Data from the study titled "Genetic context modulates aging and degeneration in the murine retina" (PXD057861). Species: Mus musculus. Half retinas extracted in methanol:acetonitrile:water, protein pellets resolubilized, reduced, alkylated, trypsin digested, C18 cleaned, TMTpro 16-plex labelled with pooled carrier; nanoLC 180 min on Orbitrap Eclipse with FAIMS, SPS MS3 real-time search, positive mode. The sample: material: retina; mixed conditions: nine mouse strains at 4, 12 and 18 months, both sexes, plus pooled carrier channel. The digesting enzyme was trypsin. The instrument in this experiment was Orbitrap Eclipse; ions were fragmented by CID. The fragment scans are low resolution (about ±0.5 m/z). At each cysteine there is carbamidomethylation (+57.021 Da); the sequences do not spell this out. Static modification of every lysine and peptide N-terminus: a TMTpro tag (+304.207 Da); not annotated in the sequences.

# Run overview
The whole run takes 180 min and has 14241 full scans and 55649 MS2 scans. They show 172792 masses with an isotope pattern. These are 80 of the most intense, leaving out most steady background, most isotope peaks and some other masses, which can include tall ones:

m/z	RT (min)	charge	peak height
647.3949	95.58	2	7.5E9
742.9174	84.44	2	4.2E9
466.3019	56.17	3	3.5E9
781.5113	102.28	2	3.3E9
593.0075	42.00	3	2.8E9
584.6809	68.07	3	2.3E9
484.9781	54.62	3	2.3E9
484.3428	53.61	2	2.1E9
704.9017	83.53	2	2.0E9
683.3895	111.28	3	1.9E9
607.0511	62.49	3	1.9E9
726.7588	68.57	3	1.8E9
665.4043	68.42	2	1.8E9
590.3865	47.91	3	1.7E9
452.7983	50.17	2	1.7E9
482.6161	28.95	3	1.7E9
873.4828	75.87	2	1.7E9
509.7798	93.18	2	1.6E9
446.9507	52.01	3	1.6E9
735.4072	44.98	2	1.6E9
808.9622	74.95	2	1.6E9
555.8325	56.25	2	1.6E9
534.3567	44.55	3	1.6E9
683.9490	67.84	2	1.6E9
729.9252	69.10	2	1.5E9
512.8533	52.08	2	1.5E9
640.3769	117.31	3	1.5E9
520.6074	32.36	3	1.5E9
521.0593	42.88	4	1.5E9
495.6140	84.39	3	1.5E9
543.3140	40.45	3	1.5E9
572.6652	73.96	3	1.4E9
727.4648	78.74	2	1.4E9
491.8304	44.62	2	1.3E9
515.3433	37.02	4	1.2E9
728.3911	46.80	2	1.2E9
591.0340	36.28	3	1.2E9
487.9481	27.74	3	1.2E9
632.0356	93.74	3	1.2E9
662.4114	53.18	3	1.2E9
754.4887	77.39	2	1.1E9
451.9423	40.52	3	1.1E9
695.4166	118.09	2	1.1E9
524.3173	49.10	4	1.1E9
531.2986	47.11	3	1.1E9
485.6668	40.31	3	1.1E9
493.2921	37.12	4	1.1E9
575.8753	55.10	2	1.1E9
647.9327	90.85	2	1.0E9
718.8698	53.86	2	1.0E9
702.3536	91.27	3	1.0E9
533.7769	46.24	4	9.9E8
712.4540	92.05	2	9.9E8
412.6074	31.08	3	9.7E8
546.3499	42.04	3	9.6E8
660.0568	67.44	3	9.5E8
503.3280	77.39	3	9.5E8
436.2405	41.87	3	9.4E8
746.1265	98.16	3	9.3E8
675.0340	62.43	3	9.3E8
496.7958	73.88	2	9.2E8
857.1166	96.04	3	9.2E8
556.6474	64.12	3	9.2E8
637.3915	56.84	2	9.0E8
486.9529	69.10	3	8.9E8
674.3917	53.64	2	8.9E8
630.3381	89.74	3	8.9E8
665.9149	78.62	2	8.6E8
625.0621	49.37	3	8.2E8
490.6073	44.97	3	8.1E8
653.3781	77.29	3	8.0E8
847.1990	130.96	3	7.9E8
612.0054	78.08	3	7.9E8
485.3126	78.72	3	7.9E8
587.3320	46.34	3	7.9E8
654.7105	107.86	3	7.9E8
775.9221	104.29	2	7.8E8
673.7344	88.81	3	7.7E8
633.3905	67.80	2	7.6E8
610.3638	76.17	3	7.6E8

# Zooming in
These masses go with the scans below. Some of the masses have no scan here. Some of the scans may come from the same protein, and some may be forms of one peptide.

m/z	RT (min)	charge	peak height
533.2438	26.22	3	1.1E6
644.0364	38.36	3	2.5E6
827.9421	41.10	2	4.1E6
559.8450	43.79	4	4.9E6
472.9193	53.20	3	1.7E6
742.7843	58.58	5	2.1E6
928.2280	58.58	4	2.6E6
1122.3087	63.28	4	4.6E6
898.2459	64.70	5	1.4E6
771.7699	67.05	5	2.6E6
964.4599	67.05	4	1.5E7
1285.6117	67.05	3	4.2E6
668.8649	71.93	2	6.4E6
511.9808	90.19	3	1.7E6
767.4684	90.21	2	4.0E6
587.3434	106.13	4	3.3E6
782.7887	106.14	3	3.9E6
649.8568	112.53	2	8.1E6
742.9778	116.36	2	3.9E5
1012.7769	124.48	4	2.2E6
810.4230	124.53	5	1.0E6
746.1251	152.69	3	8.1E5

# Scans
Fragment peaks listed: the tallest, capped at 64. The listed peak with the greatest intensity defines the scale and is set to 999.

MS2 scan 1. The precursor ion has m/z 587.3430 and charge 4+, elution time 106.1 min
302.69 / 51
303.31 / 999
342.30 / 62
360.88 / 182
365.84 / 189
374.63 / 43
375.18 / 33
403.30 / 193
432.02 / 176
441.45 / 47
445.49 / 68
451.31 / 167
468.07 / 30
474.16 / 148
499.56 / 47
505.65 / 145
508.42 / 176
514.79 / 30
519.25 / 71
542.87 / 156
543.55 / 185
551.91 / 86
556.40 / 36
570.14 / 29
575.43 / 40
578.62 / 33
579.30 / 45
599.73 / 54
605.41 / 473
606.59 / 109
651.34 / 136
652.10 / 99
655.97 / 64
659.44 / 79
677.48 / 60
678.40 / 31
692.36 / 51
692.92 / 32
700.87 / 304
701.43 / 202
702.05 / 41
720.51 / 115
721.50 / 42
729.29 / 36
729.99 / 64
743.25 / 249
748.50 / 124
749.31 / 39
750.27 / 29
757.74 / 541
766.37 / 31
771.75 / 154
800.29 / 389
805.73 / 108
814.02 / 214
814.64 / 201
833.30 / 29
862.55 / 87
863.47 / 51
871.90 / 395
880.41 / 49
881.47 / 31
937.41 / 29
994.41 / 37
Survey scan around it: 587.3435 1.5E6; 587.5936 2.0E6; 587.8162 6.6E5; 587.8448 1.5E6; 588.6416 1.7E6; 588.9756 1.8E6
Peaks accounted for:
451.31: y1
508.42: y2
605.41: y3
303.31: y3++
360.88: y4++
743.25: y11++
771.75: y12++
800.29: y13++
677.48: b4
748.50: b5
403.30: b6++
862.55: b7
432.02: b7++
651.34: b11++
700.87: b12++
757.74: b13++
814.02: b14++
871.90: b15++
659.44: b4-H2O
720.51: y4 or a5
606.59: y3 isotope
678.40: b4 isotope
749.31: b5 isotope
863.47: b7 isotope
Candidate: TLASAGGPDNLVLLDPGK (almost certain, 99%)

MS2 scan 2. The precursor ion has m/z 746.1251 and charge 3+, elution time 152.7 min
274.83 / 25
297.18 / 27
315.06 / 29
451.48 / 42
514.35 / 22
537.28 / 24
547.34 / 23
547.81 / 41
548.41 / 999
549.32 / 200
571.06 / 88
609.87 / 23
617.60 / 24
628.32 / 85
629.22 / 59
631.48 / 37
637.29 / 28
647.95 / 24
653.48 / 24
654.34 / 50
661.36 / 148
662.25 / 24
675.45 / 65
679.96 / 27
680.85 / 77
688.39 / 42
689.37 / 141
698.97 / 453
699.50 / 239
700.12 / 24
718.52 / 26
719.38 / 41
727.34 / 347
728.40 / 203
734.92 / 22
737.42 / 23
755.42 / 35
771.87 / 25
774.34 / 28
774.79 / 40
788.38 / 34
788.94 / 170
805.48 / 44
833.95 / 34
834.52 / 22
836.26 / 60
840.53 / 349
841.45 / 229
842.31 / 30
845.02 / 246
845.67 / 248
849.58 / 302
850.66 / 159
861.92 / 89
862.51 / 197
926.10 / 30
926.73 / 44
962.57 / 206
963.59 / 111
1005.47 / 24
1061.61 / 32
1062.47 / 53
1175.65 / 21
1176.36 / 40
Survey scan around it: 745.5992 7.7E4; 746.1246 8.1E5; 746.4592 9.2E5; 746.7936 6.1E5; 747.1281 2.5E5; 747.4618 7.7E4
Peaks accounted for:
451.48: y1
548.41: y2
661.36: y3
689.37: b7++
788.94: b9++
845.02: b10++
628.32: y9-NH3++ or y9-H2O++
549.32: y2 isotope
662.25: y3 isotope
Candidate: RKAEADPQAIPK (highly likely, 95%)

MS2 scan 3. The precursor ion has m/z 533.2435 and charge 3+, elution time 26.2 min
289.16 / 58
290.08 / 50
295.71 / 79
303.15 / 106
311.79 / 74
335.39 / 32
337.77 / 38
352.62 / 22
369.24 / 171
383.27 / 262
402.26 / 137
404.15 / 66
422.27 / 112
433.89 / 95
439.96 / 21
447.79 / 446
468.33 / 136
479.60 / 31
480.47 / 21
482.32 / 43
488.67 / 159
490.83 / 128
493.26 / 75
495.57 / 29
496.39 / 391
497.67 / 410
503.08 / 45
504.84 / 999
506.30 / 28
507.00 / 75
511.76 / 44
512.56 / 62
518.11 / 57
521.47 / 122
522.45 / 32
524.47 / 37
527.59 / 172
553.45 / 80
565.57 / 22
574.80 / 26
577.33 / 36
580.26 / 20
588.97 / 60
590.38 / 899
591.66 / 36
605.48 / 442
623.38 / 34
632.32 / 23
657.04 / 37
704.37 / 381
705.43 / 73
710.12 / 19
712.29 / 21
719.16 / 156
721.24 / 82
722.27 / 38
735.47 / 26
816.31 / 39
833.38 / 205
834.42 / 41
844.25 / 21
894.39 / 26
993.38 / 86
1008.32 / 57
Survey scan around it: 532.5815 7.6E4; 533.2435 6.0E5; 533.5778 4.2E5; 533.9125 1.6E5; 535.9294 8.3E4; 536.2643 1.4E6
Peaks accounted for:
422.27: y3
493.26: y4
590.38: y5
295.71: y5++
704.37: y6
833.38: y7
993.38: y8
497.67: y8++
468.33: b1
605.48: b2
303.15: b2++
383.27: b3++
894.39: b4
447.79: b4++
504.84: b5++
553.45: b6++
588.97: b7++
632.32: b8++
527.59: precursor-H2O+++
705.43: y6 isotope
834.42: y7 isotope
Candidate: YHCENPASCR (almost certain, 99%)

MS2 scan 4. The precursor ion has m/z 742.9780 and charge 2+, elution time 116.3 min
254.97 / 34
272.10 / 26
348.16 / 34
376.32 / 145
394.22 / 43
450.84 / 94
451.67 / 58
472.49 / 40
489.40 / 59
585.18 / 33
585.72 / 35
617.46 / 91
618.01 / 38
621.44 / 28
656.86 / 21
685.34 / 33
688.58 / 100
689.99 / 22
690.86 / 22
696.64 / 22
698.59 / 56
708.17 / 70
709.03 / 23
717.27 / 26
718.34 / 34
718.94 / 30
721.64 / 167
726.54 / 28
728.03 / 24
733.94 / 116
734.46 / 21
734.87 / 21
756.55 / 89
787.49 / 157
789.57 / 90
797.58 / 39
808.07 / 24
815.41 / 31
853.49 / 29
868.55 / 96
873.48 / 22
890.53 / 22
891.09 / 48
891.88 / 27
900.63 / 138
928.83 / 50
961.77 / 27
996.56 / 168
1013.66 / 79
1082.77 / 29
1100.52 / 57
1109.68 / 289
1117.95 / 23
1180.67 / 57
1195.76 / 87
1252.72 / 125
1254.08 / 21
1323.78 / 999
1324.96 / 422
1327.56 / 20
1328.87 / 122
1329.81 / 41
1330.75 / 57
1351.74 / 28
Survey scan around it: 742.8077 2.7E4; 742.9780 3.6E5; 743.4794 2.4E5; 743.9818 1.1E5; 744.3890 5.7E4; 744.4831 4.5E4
Peaks accounted for:
272.10: y2
698.59: y6
797.58: y7
868.55: y8
996.56: y9
1109.68: y10
376.32: b1
489.40: b2
617.46: b3
688.58: b4
787.49: b5
900.63: b6
1013.66: b7
1100.52: b8
1082.77: b8-H2O
1195.76: b9-H2O
348.16: a1
733.94: precursor-H2O++
Candidate: ALQAVILSLPR (almost certain, 99%)

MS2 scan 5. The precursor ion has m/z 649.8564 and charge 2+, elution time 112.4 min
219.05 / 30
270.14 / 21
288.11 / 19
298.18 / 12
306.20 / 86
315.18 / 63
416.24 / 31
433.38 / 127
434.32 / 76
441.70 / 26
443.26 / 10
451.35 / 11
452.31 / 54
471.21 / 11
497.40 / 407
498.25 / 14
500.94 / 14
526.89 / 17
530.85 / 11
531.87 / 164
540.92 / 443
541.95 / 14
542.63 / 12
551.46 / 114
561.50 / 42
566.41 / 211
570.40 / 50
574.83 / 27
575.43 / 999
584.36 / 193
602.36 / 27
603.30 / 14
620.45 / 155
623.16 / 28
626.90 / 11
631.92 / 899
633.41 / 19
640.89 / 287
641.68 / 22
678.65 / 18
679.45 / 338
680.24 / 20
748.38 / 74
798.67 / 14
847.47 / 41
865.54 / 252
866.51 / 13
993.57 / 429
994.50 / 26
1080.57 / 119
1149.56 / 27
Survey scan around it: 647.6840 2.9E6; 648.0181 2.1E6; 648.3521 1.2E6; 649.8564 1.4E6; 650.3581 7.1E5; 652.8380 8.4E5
Peaks accounted for:
219.05: y2
306.20: y3
620.45: y5
748.38: y6
452.31: b1
551.46: b2
679.45: b3
865.54: b4
993.57: b5
1080.57: b6
416.24: y4-H2O
602.36: y5-H2O
1149.56: b7-H2O
640.89: precursor-H2O++
866.51: b4 isotope
994.50: b5 isotope
Candidate: FVQWQSSI (almost certain, 99%)

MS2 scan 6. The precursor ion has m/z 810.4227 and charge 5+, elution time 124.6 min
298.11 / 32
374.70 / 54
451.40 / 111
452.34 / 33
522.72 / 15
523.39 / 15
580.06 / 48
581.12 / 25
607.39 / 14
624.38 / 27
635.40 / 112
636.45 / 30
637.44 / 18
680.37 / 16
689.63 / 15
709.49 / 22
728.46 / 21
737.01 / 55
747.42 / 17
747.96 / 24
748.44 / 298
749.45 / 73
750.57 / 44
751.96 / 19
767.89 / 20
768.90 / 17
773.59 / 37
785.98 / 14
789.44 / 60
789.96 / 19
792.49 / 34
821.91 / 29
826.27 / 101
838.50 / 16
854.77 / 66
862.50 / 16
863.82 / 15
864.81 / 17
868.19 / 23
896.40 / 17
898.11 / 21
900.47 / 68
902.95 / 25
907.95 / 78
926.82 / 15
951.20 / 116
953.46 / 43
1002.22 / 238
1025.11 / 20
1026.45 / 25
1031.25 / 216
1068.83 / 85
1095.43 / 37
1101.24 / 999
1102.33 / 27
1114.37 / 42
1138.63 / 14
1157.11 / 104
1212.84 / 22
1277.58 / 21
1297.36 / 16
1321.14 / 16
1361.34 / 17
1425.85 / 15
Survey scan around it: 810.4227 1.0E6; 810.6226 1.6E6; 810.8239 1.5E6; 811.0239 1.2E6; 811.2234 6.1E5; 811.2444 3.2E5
Peaks accounted for:
451.40: y1
709.49: y3
953.46: y5
737.01: y10++
1002.22: y24+++
1031.25: y25+++
1068.83: y26+++
1101.24: y27+++
635.40: b3
748.44: b4
1157.11: b29+++
452.34: y1 isotope
636.45: b3 isotope
749.45: b4 isotope
Candidate: CGLLPISPEALSLGDVAYHDYHGILVDEEEK (almost certain, 99%)

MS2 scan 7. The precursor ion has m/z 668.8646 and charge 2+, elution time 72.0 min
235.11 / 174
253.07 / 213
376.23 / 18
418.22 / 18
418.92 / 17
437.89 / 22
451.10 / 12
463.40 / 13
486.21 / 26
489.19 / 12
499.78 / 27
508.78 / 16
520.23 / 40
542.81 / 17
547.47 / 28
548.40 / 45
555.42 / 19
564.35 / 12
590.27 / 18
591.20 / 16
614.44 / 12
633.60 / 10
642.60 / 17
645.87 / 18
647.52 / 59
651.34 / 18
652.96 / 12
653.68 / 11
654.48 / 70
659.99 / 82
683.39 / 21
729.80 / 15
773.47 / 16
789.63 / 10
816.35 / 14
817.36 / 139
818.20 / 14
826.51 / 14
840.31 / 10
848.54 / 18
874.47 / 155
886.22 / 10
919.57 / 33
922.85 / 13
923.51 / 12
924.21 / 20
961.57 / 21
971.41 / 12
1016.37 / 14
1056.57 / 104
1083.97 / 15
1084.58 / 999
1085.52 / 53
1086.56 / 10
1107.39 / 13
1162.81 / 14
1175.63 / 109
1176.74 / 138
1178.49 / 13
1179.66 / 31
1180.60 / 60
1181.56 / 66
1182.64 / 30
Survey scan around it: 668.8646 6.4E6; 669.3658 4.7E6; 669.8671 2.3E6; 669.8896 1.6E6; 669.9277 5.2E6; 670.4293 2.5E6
Peaks accounted for:
253.07: y2
520.23: y5
683.39: y6
654.48: b3
817.36: b4
874.47: b5
1084.58: b7
1181.56: b8
235.11: y2-H2O
1056.57: a7
659.99: precursor-H2O++
818.20: b4 isotope
1085.52: b7 isotope
1182.64: b8 isotope
Candidate: SYVYGPIPH (almost certain, 99%)

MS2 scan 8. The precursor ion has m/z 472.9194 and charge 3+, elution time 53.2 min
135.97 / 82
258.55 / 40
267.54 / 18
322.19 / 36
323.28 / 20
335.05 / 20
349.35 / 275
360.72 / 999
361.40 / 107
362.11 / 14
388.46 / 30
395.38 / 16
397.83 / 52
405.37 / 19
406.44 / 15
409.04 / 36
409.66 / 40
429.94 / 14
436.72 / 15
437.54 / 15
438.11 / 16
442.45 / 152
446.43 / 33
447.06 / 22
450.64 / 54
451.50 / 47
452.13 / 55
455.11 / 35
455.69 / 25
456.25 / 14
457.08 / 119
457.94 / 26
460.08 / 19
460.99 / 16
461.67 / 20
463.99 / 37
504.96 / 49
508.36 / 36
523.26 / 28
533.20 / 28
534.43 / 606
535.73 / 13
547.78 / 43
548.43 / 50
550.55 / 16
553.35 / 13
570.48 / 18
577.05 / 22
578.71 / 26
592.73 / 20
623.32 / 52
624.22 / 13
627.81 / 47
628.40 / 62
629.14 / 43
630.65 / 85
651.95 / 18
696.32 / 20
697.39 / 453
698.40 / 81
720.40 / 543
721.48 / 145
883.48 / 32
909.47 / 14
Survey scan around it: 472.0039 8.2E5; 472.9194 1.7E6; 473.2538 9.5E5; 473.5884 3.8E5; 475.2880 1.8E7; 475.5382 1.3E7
Peaks accounted for:
508.36: y4
623.32: y5
720.40: y6
360.72: y6++
883.48: y7
442.45: y7++
534.43: b2
697.39: b3
349.35: b3++
397.83: b4++
909.47: b5
504.96: b6++
135.97: imm Y
624.22: y5 isotope
698.40: b3 isotope
721.48: y6 isotope
Candidate: TQYPDVYAR (almost certain, 99%)

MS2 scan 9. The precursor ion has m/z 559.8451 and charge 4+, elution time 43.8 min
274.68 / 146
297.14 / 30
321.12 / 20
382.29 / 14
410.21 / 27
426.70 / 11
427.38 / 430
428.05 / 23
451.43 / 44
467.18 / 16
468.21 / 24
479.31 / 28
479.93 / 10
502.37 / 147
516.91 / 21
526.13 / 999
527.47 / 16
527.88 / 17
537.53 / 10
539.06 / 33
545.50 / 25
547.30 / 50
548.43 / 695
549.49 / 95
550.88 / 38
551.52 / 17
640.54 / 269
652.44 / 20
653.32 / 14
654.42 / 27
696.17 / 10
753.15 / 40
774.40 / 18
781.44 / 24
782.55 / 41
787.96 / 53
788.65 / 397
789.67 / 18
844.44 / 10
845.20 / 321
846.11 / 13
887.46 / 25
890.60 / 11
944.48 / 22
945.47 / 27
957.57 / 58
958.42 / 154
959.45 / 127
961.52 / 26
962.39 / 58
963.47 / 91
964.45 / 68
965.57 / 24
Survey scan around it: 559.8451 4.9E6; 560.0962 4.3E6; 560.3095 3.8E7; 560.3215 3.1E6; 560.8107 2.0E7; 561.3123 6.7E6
Same neutral mass as scan 2, in a different charge state, but 109 min earlier. Recurring here: scan 2's b9++, b10++, y1 and y2.
Peaks accounted for:
451.43: y1
548.43: y2
274.68: y2++
957.57: y6
479.31: y6++
640.54: b6++
427.38: b6+++
753.15: b8++
502.37: b8+++
788.65: b9++
526.13: b9+++
845.20: b10++
549.49: y2 isotope
Candidate: RKAEADPQAIPK (almost certain, 99%)

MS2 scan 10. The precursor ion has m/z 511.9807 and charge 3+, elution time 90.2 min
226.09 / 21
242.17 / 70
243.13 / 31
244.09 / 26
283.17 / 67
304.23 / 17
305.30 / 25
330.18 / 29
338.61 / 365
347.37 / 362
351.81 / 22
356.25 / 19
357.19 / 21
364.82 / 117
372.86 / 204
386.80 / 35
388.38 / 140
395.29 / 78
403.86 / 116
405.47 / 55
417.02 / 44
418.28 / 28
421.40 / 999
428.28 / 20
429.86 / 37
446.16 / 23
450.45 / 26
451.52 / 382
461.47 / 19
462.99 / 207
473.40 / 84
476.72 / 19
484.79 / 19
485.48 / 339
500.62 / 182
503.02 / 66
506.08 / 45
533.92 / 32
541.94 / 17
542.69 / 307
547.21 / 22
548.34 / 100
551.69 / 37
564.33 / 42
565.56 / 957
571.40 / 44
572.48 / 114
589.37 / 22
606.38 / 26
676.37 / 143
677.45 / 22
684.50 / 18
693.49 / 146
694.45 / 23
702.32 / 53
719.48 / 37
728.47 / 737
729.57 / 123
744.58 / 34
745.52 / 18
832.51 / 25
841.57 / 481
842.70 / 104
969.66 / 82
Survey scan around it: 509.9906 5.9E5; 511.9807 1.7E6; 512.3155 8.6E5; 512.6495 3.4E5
Peaks accounted for:
451.52: y1
693.49: y3
347.37: y3++
403.86: y4++
418.28: b1
728.47: b3
364.82: b3++
841.57: b4
421.40: b4++
542.69: b6++
676.37: y3-NH3
485.48: y5++ or b5++
548.34: y2-NH3 or b2-NH3
565.56: y2 or b2
969.66: y5 or b5
677.45: y3-NH3 isotope
694.45: y3 isotope
729.57: b3 isotope
842.70: b4 isotope
Candidate: IFYLQNK (highly likely, 95%)

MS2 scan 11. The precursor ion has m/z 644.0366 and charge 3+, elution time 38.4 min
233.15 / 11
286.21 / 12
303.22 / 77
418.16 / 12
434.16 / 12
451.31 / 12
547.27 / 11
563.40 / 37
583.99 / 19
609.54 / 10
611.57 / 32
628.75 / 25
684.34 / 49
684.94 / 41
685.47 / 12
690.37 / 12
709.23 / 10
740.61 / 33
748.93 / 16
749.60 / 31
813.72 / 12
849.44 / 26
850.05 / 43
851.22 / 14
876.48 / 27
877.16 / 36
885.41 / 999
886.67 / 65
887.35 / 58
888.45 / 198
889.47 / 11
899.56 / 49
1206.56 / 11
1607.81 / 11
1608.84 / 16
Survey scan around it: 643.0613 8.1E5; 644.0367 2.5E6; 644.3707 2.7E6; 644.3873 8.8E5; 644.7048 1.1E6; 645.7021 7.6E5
Peaks accounted for:
684.34: y6++
611.57: b5++
Candidate: EEPKEEEK (highly likely, 90%)

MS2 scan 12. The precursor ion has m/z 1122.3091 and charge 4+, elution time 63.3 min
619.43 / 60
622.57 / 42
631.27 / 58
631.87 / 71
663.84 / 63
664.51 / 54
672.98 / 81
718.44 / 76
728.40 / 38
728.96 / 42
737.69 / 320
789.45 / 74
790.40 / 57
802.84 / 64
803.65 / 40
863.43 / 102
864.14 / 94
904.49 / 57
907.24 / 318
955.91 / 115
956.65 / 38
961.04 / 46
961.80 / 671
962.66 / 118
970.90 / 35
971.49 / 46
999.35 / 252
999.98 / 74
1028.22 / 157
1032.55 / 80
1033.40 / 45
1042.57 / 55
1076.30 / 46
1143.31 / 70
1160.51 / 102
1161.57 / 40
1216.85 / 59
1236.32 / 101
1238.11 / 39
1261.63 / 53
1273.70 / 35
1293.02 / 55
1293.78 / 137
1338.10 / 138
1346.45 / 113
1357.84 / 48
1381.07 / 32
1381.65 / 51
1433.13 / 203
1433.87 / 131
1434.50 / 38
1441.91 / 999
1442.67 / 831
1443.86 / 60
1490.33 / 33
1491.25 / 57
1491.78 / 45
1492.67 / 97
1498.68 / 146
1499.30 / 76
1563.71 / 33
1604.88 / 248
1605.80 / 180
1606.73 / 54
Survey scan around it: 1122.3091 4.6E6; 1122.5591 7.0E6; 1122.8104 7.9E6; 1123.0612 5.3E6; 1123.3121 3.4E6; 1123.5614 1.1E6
Peaks accounted for:
863.43: y10++
907.24: y11++
1236.32: y17++
1357.84: y19++
1441.91: y21++
961.80: y21+++
1498.68: y22++
619.43: b3
718.44: b4
789.45: b5
904.49: b6
1032.55: b7
1160.51: b8
1261.63: b9
1491.78: b11
1604.88: b12
1216.85: b20++
1273.70: b21++
1338.10: b22++
999.35: y22+++ or b16-H2O++
1028.22: b17-H2O++ or y13++
1433.13: y21-H2O++ or y21-NH3++
1033.40: b7 isotope
1161.57: b8 isotope
1605.80: b12 isotope
Candidate: QADVADQQTTELPAENGETENQSPASEEEKEAK (almost certain, 99%)

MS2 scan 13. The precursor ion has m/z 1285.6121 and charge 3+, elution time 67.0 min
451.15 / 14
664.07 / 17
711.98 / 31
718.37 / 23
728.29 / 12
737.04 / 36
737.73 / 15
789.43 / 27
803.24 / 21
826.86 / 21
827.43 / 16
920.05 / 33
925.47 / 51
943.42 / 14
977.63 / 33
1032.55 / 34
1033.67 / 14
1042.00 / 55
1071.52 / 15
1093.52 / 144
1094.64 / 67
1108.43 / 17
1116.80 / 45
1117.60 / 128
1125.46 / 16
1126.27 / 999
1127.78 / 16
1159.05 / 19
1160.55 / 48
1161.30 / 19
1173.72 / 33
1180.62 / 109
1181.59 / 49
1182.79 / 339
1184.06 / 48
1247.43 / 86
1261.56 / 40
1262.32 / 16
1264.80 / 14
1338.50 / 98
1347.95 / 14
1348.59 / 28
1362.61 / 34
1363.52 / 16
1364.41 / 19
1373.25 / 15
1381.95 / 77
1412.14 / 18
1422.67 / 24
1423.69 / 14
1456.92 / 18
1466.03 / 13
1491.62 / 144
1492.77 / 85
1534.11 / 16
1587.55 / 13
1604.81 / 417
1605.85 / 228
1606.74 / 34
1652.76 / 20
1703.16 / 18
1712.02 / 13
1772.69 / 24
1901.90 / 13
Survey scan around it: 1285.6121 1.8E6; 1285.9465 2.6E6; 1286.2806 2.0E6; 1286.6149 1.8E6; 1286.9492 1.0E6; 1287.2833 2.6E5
Compared with scan 12, this peptide measures about 631.39 Da lighter. Recurring here: scan 12's b4, b5, b7, b8, b9, b11, b12 and b22++. Moved by the same mass, divided by the ion's charge: that scan's y19++ to 1042.00 (y16++ here), y21++ to 1126.27 (y18++ here), y22++ to 1182.79 (y19++ here).
Peaks accounted for:
925.47: y5
1093.52: y7
1180.62: y8
1422.67: y10
711.98: y10++
1652.76: y12
826.86: y12++
920.05: y14++
977.63: y15++
1042.00: y16++
1126.27: y18++
1182.79: y19++
1247.43: y20++
1348.59: y22++
718.37: b4
789.43: b5
1032.55: b7
1160.55: b8
1261.56: b9
1362.61: b10
1491.62: b11
1604.81: b12
1901.90: b15
1338.50: b22++
1173.72: y19-H2O++
1033.67: b7 isotope
1094.64: y7 isotope
1181.59: y8 isotope
1363.52: b10 isotope
1423.69: y10 isotope
1492.77: b11 isotope
1605.85: b12 isotope
Candidate: QADVADQQTTELPAEN[Deamidated]GETENQSPASEEEK (highly likely, 90%)

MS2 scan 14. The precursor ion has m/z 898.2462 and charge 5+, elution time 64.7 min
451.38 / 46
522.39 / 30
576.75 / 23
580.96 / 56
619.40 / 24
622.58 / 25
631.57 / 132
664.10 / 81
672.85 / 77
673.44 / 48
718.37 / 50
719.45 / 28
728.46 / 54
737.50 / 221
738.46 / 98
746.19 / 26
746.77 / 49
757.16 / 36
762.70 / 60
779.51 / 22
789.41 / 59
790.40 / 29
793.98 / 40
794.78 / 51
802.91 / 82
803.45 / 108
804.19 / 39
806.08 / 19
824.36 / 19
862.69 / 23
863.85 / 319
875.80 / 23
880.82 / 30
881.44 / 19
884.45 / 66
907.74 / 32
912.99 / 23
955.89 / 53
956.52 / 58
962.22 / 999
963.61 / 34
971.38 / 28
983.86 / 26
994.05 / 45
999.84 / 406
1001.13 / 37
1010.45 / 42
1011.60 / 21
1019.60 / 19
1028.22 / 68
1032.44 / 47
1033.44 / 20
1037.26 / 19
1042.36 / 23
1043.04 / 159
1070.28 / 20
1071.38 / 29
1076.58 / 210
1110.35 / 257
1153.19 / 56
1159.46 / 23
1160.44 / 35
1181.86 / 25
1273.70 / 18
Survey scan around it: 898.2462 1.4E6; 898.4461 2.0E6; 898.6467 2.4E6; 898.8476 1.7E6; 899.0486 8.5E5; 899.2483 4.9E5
Against scan 12, this peptide measures about 0.99 Da heavier. The peaks in common include scan 12's b3, b4, b5, b7, b8, y10++ and y21+++.
Peaks accounted for:
451.38: y1
522.39: y2
863.85: y10++
962.22: y21+++
1076.58: y24+++
1110.35: y25+++
619.40: b3
718.37: b4
789.41: b5
1032.44: b7
1160.44: b8
631.57: b9++
802.91: b12++
999.84: y22+++ or b16-H2O++
719.45: b4 isotope
790.40: b5 isotope
1033.44: b7 isotope
Candidate: QADVADQQTTELPAEN[Deamidated]GETENQSPASEEEKEAK (more likely than not, 65%) / QADVADQQTTELPAENGETEN[Deamidated]QSPASEEEKEAK (less likely, 10%) / QADVADQQTTELPAENGETENQ[Deamidated]SPASEEEKEAK (less likely, 5%)

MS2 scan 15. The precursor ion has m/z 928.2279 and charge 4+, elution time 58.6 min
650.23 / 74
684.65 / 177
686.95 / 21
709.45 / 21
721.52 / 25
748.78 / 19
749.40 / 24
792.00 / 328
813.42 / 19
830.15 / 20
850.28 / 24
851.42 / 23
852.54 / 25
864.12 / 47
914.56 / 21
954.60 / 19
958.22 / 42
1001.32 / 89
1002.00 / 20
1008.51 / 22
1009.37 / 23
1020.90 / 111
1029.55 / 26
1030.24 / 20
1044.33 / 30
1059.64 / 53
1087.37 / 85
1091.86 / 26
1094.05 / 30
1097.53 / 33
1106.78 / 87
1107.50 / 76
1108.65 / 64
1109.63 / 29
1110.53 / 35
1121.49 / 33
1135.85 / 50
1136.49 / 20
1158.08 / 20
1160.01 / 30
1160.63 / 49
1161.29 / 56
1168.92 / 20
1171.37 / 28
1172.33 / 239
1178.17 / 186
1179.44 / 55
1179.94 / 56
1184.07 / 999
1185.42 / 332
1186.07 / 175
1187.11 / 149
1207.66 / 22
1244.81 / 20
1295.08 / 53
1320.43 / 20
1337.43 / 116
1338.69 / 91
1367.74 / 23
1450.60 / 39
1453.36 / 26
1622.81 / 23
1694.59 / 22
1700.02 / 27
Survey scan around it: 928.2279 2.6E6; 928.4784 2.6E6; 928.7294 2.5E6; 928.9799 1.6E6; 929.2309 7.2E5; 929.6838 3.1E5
Peaks accounted for:
709.45: y3
1367.74: y6
684.65: y6++
792.00: y12+++
1244.81: y13++
650.23: b3
721.52: b4
850.28: b5
1008.51: b7
1121.49: b8
1337.43: b10
1107.50: b15++
1172.33: b16++
1001.32: b19+++
1087.37: b21+++
1178.17: y12-H2O++
Candidate: DDDAETGLTDGEEKEEPKEEEK (almost certain, 99%)

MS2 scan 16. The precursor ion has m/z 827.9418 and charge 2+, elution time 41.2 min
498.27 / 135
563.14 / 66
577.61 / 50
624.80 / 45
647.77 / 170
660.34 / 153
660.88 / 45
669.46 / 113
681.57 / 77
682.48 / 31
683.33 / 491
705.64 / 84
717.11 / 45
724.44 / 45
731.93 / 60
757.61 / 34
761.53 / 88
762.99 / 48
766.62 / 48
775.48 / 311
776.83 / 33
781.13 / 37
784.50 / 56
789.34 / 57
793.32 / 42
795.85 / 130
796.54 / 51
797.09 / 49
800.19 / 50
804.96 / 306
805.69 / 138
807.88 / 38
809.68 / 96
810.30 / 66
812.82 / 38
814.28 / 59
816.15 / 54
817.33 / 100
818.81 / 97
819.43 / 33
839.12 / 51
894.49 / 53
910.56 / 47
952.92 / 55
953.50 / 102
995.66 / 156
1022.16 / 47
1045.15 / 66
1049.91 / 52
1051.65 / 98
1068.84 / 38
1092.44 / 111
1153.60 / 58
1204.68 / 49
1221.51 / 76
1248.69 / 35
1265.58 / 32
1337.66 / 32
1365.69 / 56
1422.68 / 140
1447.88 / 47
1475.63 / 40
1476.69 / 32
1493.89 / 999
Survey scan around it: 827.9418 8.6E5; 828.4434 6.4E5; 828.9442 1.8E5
Peaks accounted for: no ion series assigned
Candidate: no confident match

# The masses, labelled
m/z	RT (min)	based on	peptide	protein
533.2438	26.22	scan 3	YHCENPASCR	Iqsec3
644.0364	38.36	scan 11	EEPKEEEK	Syt1
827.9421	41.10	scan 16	unlabelled	-
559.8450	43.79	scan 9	RKAEADPQAIPK	Mecp2
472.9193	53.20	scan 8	TQYPDVYAR	Crx
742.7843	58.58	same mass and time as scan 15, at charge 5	DDDAETGLTDGEEKEEPKEEEK	Syt1
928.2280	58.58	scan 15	DDDAETGLTDGEEKEEPKEEEK	Syt1
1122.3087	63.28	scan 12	QADVADQQTTELPAENGETENQSPASEEEKEAK	Hmgn1
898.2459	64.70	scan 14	QADVADQQTTELPAEN[Deamidated]GETENQSPASEEEKEAK (uncertain)	Hmgn1
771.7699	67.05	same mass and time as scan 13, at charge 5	QADVADQQTTELPAEN[Deamidated]GETENQSPASEEEK	Hmgn1
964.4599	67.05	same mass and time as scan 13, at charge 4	QADVADQQTTELPAEN[Deamidated]GETENQSPASEEEK	Hmgn1
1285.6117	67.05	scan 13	QADVADQQTTELPAEN[Deamidated]GETENQSPASEEEK	Hmgn1
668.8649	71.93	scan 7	SYVYGPIPH	Cox4i1
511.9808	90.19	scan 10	IFYLQNK	Slc14a1
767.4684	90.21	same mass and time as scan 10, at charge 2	IFYLQNK	Slc14a1
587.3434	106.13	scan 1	TLASAGGPDNLVLLDPGK	Add1
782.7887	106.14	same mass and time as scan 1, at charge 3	TLASAGGPDNLVLLDPGK	Add1
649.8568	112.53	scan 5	FVQWQSSI	Ttyh1
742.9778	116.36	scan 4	ALQAVILSLPR	Iqsec3
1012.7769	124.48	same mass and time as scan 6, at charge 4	CGLLPISPEALSLGDVAYHDYHGILVDEEEK	Add1
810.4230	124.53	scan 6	CGLLPISPEALSLGDVAYHDYHGILVDEEEK	Add1
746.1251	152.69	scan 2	RKAEADPQAIPK	Mecp2

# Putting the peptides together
- Scans 1 and 6: 2 peptides of Alpha-adducin (Add1, Q9QYC0). These scans cover residues 253-283 and 331-348 of its 735 residues.
- Scans 3 and 4: 2 peptides of IQ motif and SEC7 domain-containing protein 3 (Iqsec3, Q3TES0). These scans cover residues 625-645 of its 1195 residues.
- Scans 11 and 15: 2 peptides of Synaptotagmin-1 (Syt1, P46096). These scans cover residues 120-141 of its 421 residues.
- Scans 12, 13 and 14: 2 peptides of Non-histone chromosomal protein HMG-14 (Hmgn1, P18608). These scans cover residues 62-94 of its 96 residues.